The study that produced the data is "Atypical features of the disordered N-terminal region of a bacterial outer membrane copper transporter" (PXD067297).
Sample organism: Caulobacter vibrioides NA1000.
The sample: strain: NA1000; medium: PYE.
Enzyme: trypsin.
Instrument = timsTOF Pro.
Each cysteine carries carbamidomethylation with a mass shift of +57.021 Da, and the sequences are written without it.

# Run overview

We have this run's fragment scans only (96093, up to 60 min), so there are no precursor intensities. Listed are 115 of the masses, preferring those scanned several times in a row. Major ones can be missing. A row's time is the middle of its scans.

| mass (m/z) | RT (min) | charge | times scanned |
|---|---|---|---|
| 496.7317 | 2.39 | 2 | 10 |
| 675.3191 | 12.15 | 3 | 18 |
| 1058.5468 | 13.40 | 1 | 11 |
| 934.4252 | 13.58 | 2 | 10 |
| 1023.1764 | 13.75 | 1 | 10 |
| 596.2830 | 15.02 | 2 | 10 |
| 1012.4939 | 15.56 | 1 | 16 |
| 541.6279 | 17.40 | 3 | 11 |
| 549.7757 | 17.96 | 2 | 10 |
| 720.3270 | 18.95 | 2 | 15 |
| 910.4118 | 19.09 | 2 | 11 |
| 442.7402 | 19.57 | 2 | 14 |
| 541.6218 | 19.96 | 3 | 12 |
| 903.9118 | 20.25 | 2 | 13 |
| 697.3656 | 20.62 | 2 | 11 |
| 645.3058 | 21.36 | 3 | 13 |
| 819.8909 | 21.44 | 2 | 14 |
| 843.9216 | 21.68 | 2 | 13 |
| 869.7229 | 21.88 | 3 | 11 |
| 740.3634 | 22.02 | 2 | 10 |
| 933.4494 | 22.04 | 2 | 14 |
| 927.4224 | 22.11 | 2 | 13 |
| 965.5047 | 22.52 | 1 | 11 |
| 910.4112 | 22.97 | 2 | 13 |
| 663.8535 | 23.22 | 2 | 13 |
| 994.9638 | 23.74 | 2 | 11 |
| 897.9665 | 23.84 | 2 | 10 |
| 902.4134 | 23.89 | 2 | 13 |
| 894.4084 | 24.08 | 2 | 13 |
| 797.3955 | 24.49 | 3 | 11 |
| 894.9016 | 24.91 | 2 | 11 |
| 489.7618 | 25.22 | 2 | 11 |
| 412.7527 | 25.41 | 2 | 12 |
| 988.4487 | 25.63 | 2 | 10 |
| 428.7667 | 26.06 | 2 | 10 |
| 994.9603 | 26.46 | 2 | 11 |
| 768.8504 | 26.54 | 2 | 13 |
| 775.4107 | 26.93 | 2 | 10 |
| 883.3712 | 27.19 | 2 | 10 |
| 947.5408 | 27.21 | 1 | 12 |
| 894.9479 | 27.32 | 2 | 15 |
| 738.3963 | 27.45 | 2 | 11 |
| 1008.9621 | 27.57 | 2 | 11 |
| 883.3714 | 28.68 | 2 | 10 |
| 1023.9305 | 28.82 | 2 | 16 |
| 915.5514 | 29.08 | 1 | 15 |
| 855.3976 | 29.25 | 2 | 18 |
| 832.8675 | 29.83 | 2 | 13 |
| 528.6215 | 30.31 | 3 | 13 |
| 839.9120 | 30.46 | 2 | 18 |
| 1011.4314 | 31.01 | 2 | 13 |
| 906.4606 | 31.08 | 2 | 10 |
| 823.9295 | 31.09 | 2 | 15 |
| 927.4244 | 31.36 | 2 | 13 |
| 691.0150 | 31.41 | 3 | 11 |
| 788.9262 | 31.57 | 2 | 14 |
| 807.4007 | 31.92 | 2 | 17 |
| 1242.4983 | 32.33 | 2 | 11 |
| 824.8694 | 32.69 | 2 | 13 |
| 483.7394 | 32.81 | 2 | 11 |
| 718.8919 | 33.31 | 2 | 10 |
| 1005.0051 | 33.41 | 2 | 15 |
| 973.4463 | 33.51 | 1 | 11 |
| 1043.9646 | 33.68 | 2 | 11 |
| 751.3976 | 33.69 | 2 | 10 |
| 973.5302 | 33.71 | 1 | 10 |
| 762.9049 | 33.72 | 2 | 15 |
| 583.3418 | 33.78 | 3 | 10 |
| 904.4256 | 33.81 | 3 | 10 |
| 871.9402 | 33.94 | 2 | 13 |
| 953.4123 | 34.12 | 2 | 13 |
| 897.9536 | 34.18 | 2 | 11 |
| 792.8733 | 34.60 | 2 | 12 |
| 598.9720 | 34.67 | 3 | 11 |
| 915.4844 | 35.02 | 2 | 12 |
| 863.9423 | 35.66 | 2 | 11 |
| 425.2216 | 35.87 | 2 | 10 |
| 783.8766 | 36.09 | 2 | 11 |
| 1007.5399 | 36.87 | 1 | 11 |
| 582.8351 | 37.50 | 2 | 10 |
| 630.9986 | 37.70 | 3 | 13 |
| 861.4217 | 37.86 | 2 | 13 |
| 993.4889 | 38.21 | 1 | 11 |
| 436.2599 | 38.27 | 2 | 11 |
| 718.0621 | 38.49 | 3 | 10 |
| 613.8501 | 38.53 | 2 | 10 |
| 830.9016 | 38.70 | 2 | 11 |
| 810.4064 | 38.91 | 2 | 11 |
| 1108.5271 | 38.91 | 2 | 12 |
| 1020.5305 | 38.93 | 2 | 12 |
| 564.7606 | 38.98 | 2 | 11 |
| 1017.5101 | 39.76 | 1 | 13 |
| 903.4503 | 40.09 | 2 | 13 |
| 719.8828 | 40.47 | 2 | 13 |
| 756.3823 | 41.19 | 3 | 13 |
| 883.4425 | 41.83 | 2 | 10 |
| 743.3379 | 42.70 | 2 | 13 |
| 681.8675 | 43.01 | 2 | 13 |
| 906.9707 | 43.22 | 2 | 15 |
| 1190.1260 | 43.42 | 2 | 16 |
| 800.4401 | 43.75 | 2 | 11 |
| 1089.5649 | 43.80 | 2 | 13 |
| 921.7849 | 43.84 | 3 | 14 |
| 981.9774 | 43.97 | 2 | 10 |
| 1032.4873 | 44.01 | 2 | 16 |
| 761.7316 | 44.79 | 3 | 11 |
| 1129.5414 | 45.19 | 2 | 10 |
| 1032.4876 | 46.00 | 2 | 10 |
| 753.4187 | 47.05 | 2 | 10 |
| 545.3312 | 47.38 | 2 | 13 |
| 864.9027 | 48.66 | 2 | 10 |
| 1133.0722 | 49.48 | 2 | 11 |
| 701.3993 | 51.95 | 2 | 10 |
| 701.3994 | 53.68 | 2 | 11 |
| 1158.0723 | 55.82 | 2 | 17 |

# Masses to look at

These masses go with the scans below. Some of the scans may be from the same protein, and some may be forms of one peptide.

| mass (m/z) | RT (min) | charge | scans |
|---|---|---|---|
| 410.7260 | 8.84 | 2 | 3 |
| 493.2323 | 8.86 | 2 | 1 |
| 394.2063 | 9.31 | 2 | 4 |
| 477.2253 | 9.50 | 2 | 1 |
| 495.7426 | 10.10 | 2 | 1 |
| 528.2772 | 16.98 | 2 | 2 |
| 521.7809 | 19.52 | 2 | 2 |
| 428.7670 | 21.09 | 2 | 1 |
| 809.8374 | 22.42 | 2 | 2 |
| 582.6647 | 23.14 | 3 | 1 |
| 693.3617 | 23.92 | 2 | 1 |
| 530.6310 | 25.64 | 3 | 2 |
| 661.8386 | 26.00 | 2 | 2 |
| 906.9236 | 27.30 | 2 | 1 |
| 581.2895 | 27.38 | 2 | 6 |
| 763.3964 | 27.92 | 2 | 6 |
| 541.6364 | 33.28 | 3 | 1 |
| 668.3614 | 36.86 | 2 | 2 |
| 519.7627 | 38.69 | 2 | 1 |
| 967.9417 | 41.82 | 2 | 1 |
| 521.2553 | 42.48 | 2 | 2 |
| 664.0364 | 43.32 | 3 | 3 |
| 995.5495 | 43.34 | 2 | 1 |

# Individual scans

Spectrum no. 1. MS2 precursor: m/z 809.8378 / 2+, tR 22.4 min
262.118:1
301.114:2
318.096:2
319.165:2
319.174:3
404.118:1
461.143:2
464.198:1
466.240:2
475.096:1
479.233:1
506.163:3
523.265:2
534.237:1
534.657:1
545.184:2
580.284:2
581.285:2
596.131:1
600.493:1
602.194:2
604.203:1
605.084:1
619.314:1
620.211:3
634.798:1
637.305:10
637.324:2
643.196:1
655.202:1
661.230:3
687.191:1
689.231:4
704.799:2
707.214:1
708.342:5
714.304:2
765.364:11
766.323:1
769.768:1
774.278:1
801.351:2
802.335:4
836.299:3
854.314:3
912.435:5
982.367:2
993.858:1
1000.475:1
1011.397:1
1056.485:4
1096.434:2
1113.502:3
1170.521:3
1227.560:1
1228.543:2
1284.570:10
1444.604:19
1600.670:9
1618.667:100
Marked peaks: no assignments
Best candidate: none found

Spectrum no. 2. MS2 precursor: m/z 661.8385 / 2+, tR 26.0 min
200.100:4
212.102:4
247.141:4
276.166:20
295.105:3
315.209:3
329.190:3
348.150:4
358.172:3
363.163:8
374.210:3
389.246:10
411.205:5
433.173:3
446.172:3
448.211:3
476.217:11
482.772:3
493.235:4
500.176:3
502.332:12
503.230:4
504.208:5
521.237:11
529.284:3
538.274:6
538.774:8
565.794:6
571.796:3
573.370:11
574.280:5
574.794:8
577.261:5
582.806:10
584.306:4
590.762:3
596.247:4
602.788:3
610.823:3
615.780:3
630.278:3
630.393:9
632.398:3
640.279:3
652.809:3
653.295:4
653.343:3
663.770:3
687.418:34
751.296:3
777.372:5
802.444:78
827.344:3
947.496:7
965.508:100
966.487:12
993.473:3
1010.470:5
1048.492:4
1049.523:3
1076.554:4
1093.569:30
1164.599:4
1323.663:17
Marked peaks: [(212.102, "b(3)-H2O+"), (276.166, "y(2)+"), (358.172, "b(4)+"), (389.246, "y(3)+"), (502.332, "y(4)+"), (503.230, "b(5)-H2O+"), (504.208, "b(5)-NH3+"), (521.237, "b(5)+"), (538.274, "y(10)-H2O++"), (538.774, "y(10)-NH3++"), (573.370, "y(5)+"), (582.806, "y(11)++"), (630.393, "y(6)+"), (687.418, "y(7)+"), (802.444, "y(8)+"), (947.496, "y(9)-H2O+"), (965.508, "y(9)+"), (1076.554, "y(10)-NH3+"), (1093.569, "y(10)+"), (1164.599, "y(11)+")]
Best candidate: SAAQYDGGALITR
Reliability: very strong
Other contenders: nothing close
Protein: RNA polymerase sigma factor (CCNA_00685, A0A0H3C7K2)

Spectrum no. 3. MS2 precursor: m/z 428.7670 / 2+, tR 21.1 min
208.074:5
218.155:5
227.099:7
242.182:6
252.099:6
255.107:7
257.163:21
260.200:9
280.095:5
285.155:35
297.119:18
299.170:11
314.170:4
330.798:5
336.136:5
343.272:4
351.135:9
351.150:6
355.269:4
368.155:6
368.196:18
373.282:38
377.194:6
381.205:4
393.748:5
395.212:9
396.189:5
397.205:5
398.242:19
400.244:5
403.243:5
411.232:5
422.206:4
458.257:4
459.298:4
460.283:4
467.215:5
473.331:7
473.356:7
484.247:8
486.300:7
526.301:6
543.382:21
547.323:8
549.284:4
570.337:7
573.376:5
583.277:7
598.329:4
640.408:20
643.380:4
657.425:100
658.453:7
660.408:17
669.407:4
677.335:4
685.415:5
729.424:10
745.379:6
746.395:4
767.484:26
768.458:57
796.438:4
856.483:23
Marked peaks: [(260.200, "y(2)+"), (285.155, "int NAV"), (297.119, "b(3)-NH3+"), (355.269, "y(3)-H2O+"), (368.155, "b(4)-NH3+"), (373.282, "y(3)+"), (467.215, "b(5)-NH3+"), (484.247, "b(5)+"), (543.382, "y(5)+"), (640.408, "y(6)-NH3+"), (657.425, "y(6)+"), (768.458, "y(7)-NH3+")]
Best candidate: AQNAVLLK
Reliability: strong
Other contenders: nothing close
Protein: Thiol:disulfide interchange protein DsbD (CCNA_00217, A0A0H3C693)

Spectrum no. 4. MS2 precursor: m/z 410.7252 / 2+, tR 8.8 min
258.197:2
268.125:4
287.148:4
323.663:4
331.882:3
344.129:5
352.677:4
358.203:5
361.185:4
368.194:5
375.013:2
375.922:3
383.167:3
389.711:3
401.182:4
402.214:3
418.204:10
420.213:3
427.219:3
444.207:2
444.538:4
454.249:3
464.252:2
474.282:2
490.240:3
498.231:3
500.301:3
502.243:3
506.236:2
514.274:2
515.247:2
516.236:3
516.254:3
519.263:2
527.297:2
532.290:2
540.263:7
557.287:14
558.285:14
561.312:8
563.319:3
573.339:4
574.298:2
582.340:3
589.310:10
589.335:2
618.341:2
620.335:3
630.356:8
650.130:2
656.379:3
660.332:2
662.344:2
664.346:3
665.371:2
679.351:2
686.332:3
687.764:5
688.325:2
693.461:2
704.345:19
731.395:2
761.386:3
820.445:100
Marked peaks: [(323.663, "b(6)++"), (352.677, "y(6)-NH3++"), (361.185, "y(3)+"), (401.182, "y(4)-NH3+"), (402.214, "precursor-NH3++"), (418.204, "y(4)+"), (490.240, "int FRGE"), (557.287, "y(5)-NH3+"), (561.312, "a(5)+"), (574.298, "y(5)+"), (589.310, "b(5)+"), (704.345, "y(6)-NH3+"), (820.445, "precursor+")]
Best candidate: VFRGEGR
Reliability: very strong
Other contenders: nothing close
Protein: Uncharacterized protein (CCNA_02091, A0A0H3C8X9)

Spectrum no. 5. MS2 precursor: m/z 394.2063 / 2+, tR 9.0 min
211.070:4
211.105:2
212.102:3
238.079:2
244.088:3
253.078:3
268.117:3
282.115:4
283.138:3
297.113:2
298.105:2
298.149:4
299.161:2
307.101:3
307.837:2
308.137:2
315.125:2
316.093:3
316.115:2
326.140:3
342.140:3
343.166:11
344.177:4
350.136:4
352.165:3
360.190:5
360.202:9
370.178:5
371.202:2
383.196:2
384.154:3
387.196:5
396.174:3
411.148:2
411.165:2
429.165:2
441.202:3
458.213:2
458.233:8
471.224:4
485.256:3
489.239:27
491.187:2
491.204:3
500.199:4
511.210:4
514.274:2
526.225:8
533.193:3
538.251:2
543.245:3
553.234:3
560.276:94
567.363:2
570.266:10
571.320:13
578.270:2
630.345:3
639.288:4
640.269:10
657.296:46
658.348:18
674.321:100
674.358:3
Marked peaks: [(211.105, "b(2)-NH3+"), (343.166, "y(3)-NH3+"), (360.202, "y(3)+"), (471.224, "y(4)-H2O+"), (489.239, "y(4)+"), (543.245, "y(5)-NH3+"), (560.276, "y(5)+"), (657.296, "y(6)-NH3+"), (674.321, "y(6)+")]
Best candidate: INAENAR
Reliability: strong
Other contenders: nothing close
Protein: Biotin carboxylase (CCNA_01961, A0A0H3CAS3)

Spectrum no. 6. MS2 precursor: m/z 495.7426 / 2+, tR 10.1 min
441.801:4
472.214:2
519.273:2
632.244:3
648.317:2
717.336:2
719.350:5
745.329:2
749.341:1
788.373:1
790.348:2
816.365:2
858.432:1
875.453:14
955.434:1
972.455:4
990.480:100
Marked peaks: [(472.214, "b(4)+"), (519.273, "y(4)+"), (632.244, "b(5)+"), (648.317, "y(5)+"), (717.336, "a(6)+"), (719.350, "y(6)+"), (745.329, "b(6)+"), (788.373, "a(7)+"), (816.365, "b(7)+"), (858.432, "y(7)-NH3+"), (875.453, "y(7)+"), (990.480, "precursor+")]
Best candidate: DRAECIAR
Reliability: very strong
Other contenders: nothing close
Protein: Biotin carboxylase (CCNA_01961, A0A0H3CAS3)

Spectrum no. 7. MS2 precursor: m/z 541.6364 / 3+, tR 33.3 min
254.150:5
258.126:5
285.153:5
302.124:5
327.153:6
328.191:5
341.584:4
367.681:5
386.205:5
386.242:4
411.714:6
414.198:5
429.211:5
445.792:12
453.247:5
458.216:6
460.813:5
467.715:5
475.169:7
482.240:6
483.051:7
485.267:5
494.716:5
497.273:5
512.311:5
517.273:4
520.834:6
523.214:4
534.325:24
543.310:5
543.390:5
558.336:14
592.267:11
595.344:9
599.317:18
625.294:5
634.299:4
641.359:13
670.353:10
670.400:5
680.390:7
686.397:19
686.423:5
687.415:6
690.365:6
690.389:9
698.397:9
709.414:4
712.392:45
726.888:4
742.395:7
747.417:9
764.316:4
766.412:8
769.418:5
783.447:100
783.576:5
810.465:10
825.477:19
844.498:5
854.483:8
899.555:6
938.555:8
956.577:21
Marked peaks: [(558.336, "y(5)+"), (599.317, "b(8)+"), (686.397, "y(7)+"), (766.412, "y(8)-NH3+"), (769.418, "b(10)+"), (783.447, "y(8)+"), (854.483, "y(9)+")]
Best candidate: AGGAVVSGVAAPGAGLNVR
Reliability: strong
Other contenders: nothing close
Protein: Lipoprotein (CCNA_01373, A0A0H3C750)

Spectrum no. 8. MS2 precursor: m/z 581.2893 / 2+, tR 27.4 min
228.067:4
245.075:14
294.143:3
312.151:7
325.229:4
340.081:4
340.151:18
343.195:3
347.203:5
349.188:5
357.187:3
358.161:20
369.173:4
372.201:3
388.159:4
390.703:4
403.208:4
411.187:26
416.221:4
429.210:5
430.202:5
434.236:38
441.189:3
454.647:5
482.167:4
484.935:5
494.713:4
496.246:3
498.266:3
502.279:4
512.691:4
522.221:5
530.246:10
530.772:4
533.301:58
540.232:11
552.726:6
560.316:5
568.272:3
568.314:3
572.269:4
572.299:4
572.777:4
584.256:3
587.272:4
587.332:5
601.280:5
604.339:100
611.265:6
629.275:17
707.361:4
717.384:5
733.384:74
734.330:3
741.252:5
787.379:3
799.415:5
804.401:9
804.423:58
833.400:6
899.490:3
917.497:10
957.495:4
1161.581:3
Marked peaks: [(245.075, "b(2)+"), (340.151, "b(3)-H2O+"), (347.203, "y(3)+"), (358.161, "b(3)+"), (411.187, "b(4)-H2O+"), (416.221, "y(4)-H2O+"), (434.236, "y(4)+"), (533.301, "y(5)+"), (540.232, "b(5)-H2O+"), (572.777, "precursor-NH3++"), (601.280, "a(6)+"), (604.339, "y(6)+"), (611.265, "b(6)-H2O+"), (629.275, "b(6)+"), (733.384, "y(7)+"), (787.379, "y(8)-NH3+"), (804.423, "y(8)+"), (899.490, "y(9)-H2O+"), (917.497, "y(9)+")]
Best candidate: EDLAEAVSTAR
Reliability: very strong
Other contenders: nothing close
Protein: Biotin carboxylase (CCNA_01961, A0A0H3CAS3)

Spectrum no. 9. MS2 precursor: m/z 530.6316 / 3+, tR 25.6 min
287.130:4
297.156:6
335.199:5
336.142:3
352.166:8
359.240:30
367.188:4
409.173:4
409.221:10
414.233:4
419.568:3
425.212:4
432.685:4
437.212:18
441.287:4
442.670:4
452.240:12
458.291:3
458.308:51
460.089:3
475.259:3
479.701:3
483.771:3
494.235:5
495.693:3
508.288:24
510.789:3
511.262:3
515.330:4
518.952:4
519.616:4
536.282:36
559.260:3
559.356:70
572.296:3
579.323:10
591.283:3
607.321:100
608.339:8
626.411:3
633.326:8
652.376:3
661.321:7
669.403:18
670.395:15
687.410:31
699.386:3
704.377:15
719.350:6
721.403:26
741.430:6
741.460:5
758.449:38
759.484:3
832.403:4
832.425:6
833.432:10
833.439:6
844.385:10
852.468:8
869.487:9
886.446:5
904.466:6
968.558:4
Marked peaks: [(297.156, "int APQ"), (359.240, "y(3)+"), (409.221, "a(4)+"), (425.212, "int PQAQ"), (437.212, "b(4)+"), (441.287, "y(4)-NH3+"), (452.240, "b(9)++"), (458.308, "y(4)+"), (483.771, "y(9)-NH3++"), (508.288, "a(5)+"), (536.282, "b(5)+"), (559.356, "y(5)+"), (579.323, "a(6)+"), (607.321, "b(6)+"), (669.403, "y(6)-H2O+"), (670.395, "y(6)-NH3+"), (687.410, "y(6)+"), (699.386, "b(14)-H2O++"), (704.377, "b(7)+"), (741.430, "y(7)-NH3+"), (758.449, "y(7)+"), (832.425, "b(8)+"), (869.487, "y(8)-NH3+"), (886.446, "b(9)-NH3+")]
Best candidate: AIDHVAPQAQTVALR
Reliability: very strong
Other contenders: nothing close
Protein: Uncharacterized protein (CCNA_02091, A0A0H3C8X9)

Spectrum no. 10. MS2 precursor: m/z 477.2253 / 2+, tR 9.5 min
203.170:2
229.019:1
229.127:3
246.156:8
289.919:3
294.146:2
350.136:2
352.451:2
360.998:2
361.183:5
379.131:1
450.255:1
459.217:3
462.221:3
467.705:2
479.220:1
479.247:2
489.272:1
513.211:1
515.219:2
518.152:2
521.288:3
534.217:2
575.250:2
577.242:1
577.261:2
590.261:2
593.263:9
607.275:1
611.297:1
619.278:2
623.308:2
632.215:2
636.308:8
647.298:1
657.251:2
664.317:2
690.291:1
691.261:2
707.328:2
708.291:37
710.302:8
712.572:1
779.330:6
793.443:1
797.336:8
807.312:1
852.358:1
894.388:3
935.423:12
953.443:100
Marked peaks: [(229.127, "y(2)-NH3+"), (246.156, "y(2)+"), (350.136, "int SFD"), (361.183, "y(3)+"), (575.250, "b(5)-H2O+"), (593.263, "b(5)+"), (690.291, "b(6)-H2O+"), (691.261, "b(6)-NH3+"), (708.291, "b(6)+"), (710.302, "y(6)+"), (779.330, "b(7)+"), (797.336, "y(7)+"), (953.443, "precursor+")]
Best candidate: RSSFDDAR
Reliability: very strong
Other contenders: nothing close
Protein: Uncharacterized protein (CCNA_02091, A0A0H3C8X9)

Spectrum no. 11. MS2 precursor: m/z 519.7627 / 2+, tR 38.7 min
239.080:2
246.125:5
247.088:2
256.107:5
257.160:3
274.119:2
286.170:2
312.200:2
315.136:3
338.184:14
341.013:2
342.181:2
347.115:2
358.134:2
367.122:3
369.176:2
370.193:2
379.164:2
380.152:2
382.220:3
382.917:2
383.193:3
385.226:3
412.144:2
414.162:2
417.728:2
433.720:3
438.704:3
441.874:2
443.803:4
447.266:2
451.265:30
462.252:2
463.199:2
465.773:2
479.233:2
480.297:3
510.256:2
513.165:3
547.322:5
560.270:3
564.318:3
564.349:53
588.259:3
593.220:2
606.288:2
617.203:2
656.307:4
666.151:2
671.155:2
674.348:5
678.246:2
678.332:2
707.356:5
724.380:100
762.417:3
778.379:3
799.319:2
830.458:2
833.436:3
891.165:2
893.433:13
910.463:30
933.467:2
Marked peaks: [(246.125, "int CL-CO"), (274.119, "int CL"), (338.184, "y(2)+"), (347.115, "int WC"), (451.265, "y(3)+"), (547.322, "y(4)-NH3+"), (564.349, "y(4)+"), (588.259, "b(5)+"), (707.356, "y(5)-NH3+"), (724.380, "y(5)+"), (893.433, "y(6)-NH3+"), (910.463, "y(6)+")]
Best candidate: GAWCLIYR
Reliability: very strong
Other contenders: nothing close
Protein: Uncharacterized protein (CCNA_02091, A0A0H3C8X9)

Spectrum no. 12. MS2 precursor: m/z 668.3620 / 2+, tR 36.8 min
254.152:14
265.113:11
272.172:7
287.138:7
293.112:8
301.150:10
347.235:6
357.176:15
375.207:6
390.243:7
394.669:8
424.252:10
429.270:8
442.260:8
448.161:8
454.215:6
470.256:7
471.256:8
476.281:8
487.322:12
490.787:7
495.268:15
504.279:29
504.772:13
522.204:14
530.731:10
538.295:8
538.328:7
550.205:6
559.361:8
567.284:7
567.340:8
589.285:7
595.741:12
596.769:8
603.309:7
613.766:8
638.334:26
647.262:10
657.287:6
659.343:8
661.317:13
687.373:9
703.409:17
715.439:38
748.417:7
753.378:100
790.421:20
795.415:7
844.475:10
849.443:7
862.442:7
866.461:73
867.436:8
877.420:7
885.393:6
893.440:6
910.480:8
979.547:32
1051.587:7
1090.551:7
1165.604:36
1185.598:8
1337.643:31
Marked peaks: [(347.235, "y(3)+"), (357.176, "b(4)+"), (470.256, "b(5)+"), (504.279, "int LLNY"), (659.343, "precursor-H2O++"), (753.378, "y(6)+"), (849.443, "y(7)-NH3+"), (866.461, "y(7)+"), (979.547, "y(8)+"), (1090.551, "b(10)+"), (1165.604, "y(10)+")]
Best candidate: AVDALLNYETVK
Reliability: very strong
Other contenders: nothing close
Protein: Fe-S cluster assembly ABC-type transport system, permease and ATPase components (CCNA_01374, A0A0H3C7S0)

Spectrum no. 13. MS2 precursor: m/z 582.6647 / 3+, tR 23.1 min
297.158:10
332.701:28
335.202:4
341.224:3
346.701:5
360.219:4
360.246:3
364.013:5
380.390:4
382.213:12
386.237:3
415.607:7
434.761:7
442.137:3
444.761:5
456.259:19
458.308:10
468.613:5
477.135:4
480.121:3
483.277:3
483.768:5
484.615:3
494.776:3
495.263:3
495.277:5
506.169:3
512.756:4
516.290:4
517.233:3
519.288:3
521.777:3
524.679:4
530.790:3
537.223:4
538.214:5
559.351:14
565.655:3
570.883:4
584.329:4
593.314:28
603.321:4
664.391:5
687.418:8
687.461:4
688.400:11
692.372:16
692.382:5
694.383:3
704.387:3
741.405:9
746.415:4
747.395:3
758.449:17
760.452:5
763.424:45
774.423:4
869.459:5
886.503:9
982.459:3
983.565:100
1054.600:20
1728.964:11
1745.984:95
Against scan 9, the neutral mass is about 156.10 Da heavier. Shared peaks include that scan's y(4)+, y(5)+, y(6)+ and y(7)+. Shifted by that mass: that scan's b(4)+ to 593.314 (b(5)+ here), b(5)+ to 692.382 (b(6)+ here), b(6)+ to 763.424 (b(7)+ here).
Marked peaks: [(297.158, "b(5)++"), (335.202, "y(6)-H2O++"), (341.224, "b(3)+"), (346.701, "b(6)++"), (382.213, "b(7)++"), (434.761, "y(8)-H2O++"), (456.259, "b(4)+"), (458.308, "y(4)+"), (483.277, "y(9)-H2O++"), (483.768, "y(9)-NH3++"), (494.776, "b(9)++"), (519.288, "y(10)-NH3++"), (521.777, "b(10)-NH3++"), (559.351, "y(5)+"), (593.314, "b(5)+"), (664.391, "a(6)+"), (687.418, "y(6)+"), (692.382, "b(6)+"), (694.383, "b(13)++"), (758.449, "y(7)+"), (763.424, "b(7)+"), (886.503, "y(8)+"), (983.565, "y(9)+"), (1054.600, "y(10)+"), (1745.984, "precursor+")]
Best candidate: RAIDHVAPQAQTVALR
Reliability: very strong
Other contenders: nothing close
Protein: Uncharacterized protein (CCNA_02091, A0A0H3C8X9)

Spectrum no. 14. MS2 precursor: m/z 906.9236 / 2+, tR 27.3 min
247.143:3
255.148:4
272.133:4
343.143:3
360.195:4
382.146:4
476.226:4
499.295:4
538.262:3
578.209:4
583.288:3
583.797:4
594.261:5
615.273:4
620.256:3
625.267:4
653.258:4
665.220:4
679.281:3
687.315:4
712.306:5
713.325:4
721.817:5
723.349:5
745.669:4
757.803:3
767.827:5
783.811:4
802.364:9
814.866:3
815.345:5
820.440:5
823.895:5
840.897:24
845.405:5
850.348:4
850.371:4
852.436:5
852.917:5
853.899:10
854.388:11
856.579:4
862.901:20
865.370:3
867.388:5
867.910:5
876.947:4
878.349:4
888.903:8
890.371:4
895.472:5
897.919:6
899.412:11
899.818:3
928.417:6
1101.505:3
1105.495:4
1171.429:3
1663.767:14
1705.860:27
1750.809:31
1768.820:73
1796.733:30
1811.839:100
Marked peaks: no assignments
Best candidate: no reliable match

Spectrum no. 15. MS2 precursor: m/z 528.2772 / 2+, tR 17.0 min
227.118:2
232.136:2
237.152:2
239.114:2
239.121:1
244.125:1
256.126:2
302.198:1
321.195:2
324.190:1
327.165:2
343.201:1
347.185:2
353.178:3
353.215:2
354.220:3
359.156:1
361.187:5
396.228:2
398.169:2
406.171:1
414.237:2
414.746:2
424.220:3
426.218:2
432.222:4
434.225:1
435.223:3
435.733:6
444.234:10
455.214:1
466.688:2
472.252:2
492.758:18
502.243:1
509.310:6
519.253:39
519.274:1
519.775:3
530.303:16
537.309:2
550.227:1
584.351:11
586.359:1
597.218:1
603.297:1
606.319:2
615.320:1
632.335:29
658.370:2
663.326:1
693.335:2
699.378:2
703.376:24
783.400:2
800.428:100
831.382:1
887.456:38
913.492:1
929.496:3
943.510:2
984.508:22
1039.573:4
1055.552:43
Marked peaks: [(256.126, "b(3)+"), (353.178, "b(4)+"), (361.187, "y(3)+"), (396.228, "a(5)+"), (424.220, "b(5)+"), (432.222, "y(4)+"), (435.223, "y(9)-H2O++"), (444.234, "y(9)++"), (492.758, "y(10)++"), (509.310, "a(6)+"), (519.253, "y(5)+"), (519.274, "precursor-H2O++"), (537.309, "b(6)+"), (606.319, "b(7)-H2O+"), (615.320, "y(6)-NH3+"), (632.335, "y(6)+"), (703.376, "y(7)+"), (783.400, "y(8)-NH3+"), (800.428, "y(8)+"), (887.456, "y(9)+"), (984.508, "y(10)+"), (1055.552, "precursor+")]
Best candidate: APSPALSAEGR
Reliability: very strong
Other contenders: nothing close
Protein: Biotin carboxylase (CCNA_01961, A0A0H3CAS3)

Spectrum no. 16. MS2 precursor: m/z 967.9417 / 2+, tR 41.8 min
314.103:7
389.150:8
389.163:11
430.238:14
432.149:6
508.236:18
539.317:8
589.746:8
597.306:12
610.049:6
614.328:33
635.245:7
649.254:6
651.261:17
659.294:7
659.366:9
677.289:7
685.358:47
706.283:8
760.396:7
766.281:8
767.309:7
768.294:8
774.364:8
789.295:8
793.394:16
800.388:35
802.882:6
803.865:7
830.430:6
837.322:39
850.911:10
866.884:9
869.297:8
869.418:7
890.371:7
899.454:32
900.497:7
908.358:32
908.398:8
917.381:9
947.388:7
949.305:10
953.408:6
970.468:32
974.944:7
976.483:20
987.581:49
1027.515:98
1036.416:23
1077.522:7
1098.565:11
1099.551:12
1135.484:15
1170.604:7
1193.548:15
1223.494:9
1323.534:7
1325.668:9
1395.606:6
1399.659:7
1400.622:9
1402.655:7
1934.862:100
Marked peaks: [(389.163, "b(3)+"), (430.238, "y(4)+"), (597.306, "y(6)-NH3+"), (614.328, "y(6)+"), (651.261, "b(5)+"), (685.358, "y(7)+"), (766.281, "b(6)+"), (800.388, "y(8)+"), (837.322, "b(7)+"), (866.884, "y(17)++"), (899.454, "y(9)+"), (908.358, "b(8)+"), (1027.515, "y(11)+"), (1036.416, "b(10)+"), (1098.565, "y(12)+"), (1135.484, "b(11)+"), (1399.659, "y(15)+"), (1934.862, "precursor+")]
Best candidate: AMWFDDAAGAVDAPSPSAR
Reliability: very strong
Other contenders: nothing close
Protein: NADH-quinone oxidoreductase subunit N (nuoN, A0A0H3CAW8)

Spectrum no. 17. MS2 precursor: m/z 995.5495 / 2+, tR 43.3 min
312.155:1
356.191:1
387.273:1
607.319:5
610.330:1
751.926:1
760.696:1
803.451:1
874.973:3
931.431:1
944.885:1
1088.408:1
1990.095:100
Marked peaks: [(387.273, "y(3)+"), (607.319, "b(5)+"), (751.926, "y(14)-H2O++"), (803.451, "b(7)+"), (874.973, "y(16)++"), (1990.095, "precursor+")]
Best candidate: LQVEHPVTEAITGIDLVR
Reliability: weak
Other contenders: nothing close
Protein: Biotin carboxylase (CCNA_01961, A0A0H3CAS3), if the peptide is right

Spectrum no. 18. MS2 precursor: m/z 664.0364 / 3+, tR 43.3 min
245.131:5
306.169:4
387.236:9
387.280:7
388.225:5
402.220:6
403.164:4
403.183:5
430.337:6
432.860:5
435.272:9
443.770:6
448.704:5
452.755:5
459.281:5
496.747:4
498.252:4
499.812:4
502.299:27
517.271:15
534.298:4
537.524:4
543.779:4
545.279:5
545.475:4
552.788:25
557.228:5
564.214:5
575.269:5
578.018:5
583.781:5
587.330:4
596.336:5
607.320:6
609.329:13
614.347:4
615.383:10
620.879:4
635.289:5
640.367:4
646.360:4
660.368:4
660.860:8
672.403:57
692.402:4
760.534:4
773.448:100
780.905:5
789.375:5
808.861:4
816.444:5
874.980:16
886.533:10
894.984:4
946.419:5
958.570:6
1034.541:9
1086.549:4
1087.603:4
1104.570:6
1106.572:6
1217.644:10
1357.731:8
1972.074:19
Marked peaks: [(387.236, "y(7)++"), (402.220, "b(7)++"), (443.770, "y(8)++"), (452.755, "b(8)++"), (502.299, "y(4)+"), (517.271, "b(9)++"), (543.779, "b(10)-H2O++"), (552.788, "b(10)++"), (607.320, "b(5)+"), (609.329, "b(11)++"), (615.383, "y(5)+"), (672.403, "y(6)+"), (692.402, "y(13)++"), (773.448, "y(7)+"), (816.444, "y(15)-H2O++"), (874.980, "y(16)++"), (886.533, "y(8)+"), (1086.549, "b(10)-H2O+"), (1104.570, "b(10)+"), (1217.644, "b(11)+")]
Best candidate: LQVEHPVTEAITGIDLVR
Reliability: very strong
Other contenders: nothing close
Protein: Biotin carboxylase (CCNA_01961, A0A0H3CAS3)

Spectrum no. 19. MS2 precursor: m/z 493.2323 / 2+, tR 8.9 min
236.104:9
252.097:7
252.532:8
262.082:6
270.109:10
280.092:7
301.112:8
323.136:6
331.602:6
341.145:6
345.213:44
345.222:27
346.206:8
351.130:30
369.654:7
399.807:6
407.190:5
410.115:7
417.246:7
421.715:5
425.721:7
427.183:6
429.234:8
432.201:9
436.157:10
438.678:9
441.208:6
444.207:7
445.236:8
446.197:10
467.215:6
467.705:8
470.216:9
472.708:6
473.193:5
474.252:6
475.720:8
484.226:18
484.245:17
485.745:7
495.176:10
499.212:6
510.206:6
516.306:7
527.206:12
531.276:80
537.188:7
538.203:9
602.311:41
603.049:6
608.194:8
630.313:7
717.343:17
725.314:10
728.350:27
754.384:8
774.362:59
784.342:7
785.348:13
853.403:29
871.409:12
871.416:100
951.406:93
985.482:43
Marked peaks: [(252.097, "b(3)-NH3+"), (270.109, "int PGD"), (301.112, "int GDAG"), (341.145, "int PGDA"), (345.213, "y(3)+"), (474.252, "y(4)+"), (484.226, "precursor-H2O++"), (527.206, "int PGDAGE"), (531.276, "y(5)+"), (602.311, "y(6)+"), (717.343, "y(7)+"), (774.362, "y(8)+"), (853.403, "y(9)-H2O+"), (871.416, "y(9)+")]
Best candidate: NPGDAGEPTK
Reliability: very strong
Other contenders: nothing close
Protein: Thiol:disulfide interchange protein DsbD (CCNA_00217, A0A0H3C693)

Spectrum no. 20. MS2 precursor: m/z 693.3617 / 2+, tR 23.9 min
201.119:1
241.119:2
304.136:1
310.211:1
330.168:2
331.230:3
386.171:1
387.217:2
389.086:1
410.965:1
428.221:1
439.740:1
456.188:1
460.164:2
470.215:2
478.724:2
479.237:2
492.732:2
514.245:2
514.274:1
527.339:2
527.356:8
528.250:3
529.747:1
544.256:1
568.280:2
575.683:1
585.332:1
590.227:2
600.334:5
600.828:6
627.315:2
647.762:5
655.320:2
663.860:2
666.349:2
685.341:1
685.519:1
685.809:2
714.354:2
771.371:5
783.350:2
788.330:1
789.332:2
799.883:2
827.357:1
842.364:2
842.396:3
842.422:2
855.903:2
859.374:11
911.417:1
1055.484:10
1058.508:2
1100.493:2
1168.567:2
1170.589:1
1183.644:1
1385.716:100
Marked peaks: [(331.230, "y(3)+"), (456.188, "b(4)-H2O+"), (478.724, "b(8)++"), (527.356, "y(5)+"), (528.250, "b(9)++"), (600.334, "y(10)++"), (859.374, "b(7)+"), (1055.484, "b(9)+"), (1168.567, "b(10)+"), (1385.716, "precursor+")]
Best candidate: ADWTNRDPVIAK
Reliability: strong
Other contenders: nothing close
Protein: Thiol:disulfide interchange protein DsbD (CCNA_00217, A0A0H3C693)
Likely also present: SLEDVAGEAGANPR (2+), giving b(3)+ 330.168, y(5)+ 514.274, y(7)+ 714.354, y(8)+ 771.371

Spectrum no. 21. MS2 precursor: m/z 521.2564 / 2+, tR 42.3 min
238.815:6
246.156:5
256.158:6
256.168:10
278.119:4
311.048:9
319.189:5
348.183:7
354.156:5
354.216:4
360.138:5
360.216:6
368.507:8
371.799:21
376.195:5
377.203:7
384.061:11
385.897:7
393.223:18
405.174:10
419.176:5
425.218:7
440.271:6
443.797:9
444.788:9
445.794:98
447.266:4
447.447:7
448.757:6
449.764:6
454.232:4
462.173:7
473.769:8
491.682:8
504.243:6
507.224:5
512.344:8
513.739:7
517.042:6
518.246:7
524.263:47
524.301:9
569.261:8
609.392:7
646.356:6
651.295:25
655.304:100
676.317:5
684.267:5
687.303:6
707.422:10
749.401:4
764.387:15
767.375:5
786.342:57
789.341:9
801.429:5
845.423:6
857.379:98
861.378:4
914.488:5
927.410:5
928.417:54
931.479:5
Marked peaks: [(246.156, "y(2)+"), (256.168, "b(3)+"), (376.195, "y(3)-NH3+"), (393.223, "y(3)+"), (518.246, "b(5)+"), (524.263, "y(4)+"), (655.304, "y(5)+"), (786.342, "y(6)+"), (857.379, "y(7)+"), (928.417, "y(8)+")]
Best candidate: LAAMMMFAR
Reliability: very strong
Other contenders: nothing close
Protein: NADH-quinone oxidoreductase subunit N (nuoN, A0A0H3CAW8)

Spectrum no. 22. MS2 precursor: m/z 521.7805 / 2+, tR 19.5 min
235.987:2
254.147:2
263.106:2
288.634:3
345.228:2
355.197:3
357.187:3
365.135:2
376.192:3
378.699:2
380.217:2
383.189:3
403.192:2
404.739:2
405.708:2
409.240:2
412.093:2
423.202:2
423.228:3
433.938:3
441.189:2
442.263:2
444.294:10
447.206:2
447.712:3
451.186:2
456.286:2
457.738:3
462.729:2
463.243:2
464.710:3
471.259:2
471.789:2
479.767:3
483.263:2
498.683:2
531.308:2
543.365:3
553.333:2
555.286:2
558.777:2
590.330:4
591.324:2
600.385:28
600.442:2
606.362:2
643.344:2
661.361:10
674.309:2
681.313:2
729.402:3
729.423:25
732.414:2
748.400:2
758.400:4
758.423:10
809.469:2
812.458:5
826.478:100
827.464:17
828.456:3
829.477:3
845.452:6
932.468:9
Marked peaks: [(345.228, "y(3)+"), (404.739, "y(8)-H2O++"), (444.294, "y(4)+"), (543.365, "y(5)+"), (600.385, "y(6)+"), (729.423, "y(7)+"), (826.478, "y(8)+")]
Best candidate: SEPEGVVVAR
Reliability: very strong
Other contenders: nothing close
Protein: Uncharacterized protein (CCNA_02091, A0A0H3C8X9)

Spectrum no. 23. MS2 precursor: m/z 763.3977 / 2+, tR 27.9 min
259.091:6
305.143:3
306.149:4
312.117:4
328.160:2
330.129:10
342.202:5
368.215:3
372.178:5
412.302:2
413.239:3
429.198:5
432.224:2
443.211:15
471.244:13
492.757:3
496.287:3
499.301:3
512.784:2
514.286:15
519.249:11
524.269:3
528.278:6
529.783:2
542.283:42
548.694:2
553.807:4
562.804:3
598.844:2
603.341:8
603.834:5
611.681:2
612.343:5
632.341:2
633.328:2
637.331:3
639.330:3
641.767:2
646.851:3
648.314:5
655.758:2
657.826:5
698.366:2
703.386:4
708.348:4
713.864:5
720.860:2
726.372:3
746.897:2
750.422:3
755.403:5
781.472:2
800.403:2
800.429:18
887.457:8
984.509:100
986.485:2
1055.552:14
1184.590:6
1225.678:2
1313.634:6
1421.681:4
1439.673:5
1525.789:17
Against scan 15, this peptide measures about 470.24 Da heavier. The peaks in common include scan 15's y(4)+, y(5)+, y(6)+, y(7)+, y(8)+, y(9)+, y(10)+ and y(10)++. Shifted by that mass: scan 15's b(3)+ to 726.372 (b(7)+ here).
Marked peaks: [(259.091, "int EE"), (312.117, "int EEA-H2O"), (330.129, "int EEA"), (342.202, "b(3)+"), (372.178, "int LEE"), (432.224, "y(4)+"), (443.211, "int LEEA"), (471.244, "b(4)+"), (492.757, "y(10)++"), (514.286, "a(5)+"), (519.249, "y(5)+"), (524.269, "b(5)-H2O+"), (528.278, "y(11)++"), (542.283, "b(5)+"), (632.341, "y(6)+"), (639.330, "b(6)+"), (648.314, "y(13)-H2O++"), (703.386, "y(7)+"), (708.348, "b(7)-H2O+"), (713.864, "y(14)++"), (726.372, "b(7)+"), (800.429, "y(8)+"), (887.457, "y(9)+"), (984.509, "y(10)+"), (1055.552, "y(11)+"), (1184.590, "y(12)+"), (1313.634, "y(13)+"), (1525.789, "precursor+")]
Best candidate: VLEEAPSPALSAEGR
Reliability: very strong
Other contenders: nothing close
Protein: Biotin carboxylase (CCNA_01961, A0A0H3CAS3)

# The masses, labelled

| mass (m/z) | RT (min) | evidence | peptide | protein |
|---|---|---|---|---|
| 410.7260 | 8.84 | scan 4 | VFRGEGR | Uncharacterized protein (A0A0H3C8X9) |
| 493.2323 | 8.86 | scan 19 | NPGDAGEPTK | Thiol:disulfide interchange protein DsbD (A0A0H3C693) |
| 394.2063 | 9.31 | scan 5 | INAENAR | Biotin carboxylase (A0A0H3CAS3) |
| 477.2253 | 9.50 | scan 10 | RSSFDDAR | Uncharacterized protein (A0A0H3C8X9) |
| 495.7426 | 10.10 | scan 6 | DRAECIAR | Biotin carboxylase (A0A0H3CAS3) |
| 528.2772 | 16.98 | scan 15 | APSPALSAEGR | Biotin carboxylase (A0A0H3CAS3) |
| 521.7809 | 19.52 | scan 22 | SEPEGVVVAR | Uncharacterized protein (A0A0H3C8X9) |
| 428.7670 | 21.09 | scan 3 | AQNAVLLK | Thiol:disulfide interchange protein DsbD (A0A0H3C693) |
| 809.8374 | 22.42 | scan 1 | unknown | - |
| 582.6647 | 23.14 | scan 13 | RAIDHVAPQAQTVALR | Uncharacterized protein (A0A0H3C8X9) |
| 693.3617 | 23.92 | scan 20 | ADWTNRDPVIAK | Thiol:disulfide interchange protein DsbD (A0A0H3C693) |
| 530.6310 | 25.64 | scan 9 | AIDHVAPQAQTVALR | Uncharacterized protein (A0A0H3C8X9) |
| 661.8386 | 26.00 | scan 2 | SAAQYDGGALITR | RNA polymerase sigma factor (A0A0H3C7K2) |
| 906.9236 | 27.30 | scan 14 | unknown | - |
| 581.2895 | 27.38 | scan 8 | EDLAEAVSTAR | Biotin carboxylase (A0A0H3CAS3) |
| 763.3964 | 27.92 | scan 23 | VLEEAPSPALSAEGR | Biotin carboxylase (A0A0H3CAS3) |
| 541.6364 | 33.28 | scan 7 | AGGAVVSGVAAPGAGLNVR | Lipoprotein (A0A0H3C750) |
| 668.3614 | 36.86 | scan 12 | AVDALLNYETVK | Fe-S cluster assembly ABC-type transport system, permease and ATPase components (A0A0H3C7S0) |
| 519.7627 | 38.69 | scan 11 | GAWCLIYR | Uncharacterized protein (A0A0H3C8X9) |
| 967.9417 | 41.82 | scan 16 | AMWFDDAAGAVDAPSPSAR | nuoN |
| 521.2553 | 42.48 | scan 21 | LAAMMMFAR | nuoN |
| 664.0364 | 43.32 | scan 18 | LQVEHPVTEAITGIDLVR | Biotin carboxylase (A0A0H3CAS3) |
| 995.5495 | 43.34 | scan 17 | LQVEHPVTEAITGIDLVR (uncertain) | Biotin carboxylase (A0A0H3CAS3), if the peptide is right |

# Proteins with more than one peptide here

- Scans 3, 19 and 20: 3 peptides of Thiol:disulfide interchange protein DsbD (CCNA_00217, A0A0H3C693). These scans cover residues 69-78 and 653-672 of its 716 residues.
- Scans 4, 9, 10, 11, 13 and 22: 6 peptides of Uncharacterized protein (CCNA_02091, A0A0H3C8X9). These scans cover residues 45-54, 76-83, 102-124 and 227-234 of its 306 residues.
- Scans 5, 6, 8, 15, 18 and 23: 6 peptides of Biotin carboxylase (CCNA_01961, A0A0H3CAS3). These scans cover residues 175-185, 238-252, 292-309, 338-344 and 393-400 of its 448 residues. Scan 17 may belong here too.
- Scans 16 and 21: 2 peptides of NADH-quinone oxidoreductase subunit N (nuoN, A0A0H3CAW8). These scans cover residues 251-259 and 433-451 of its 486 residues.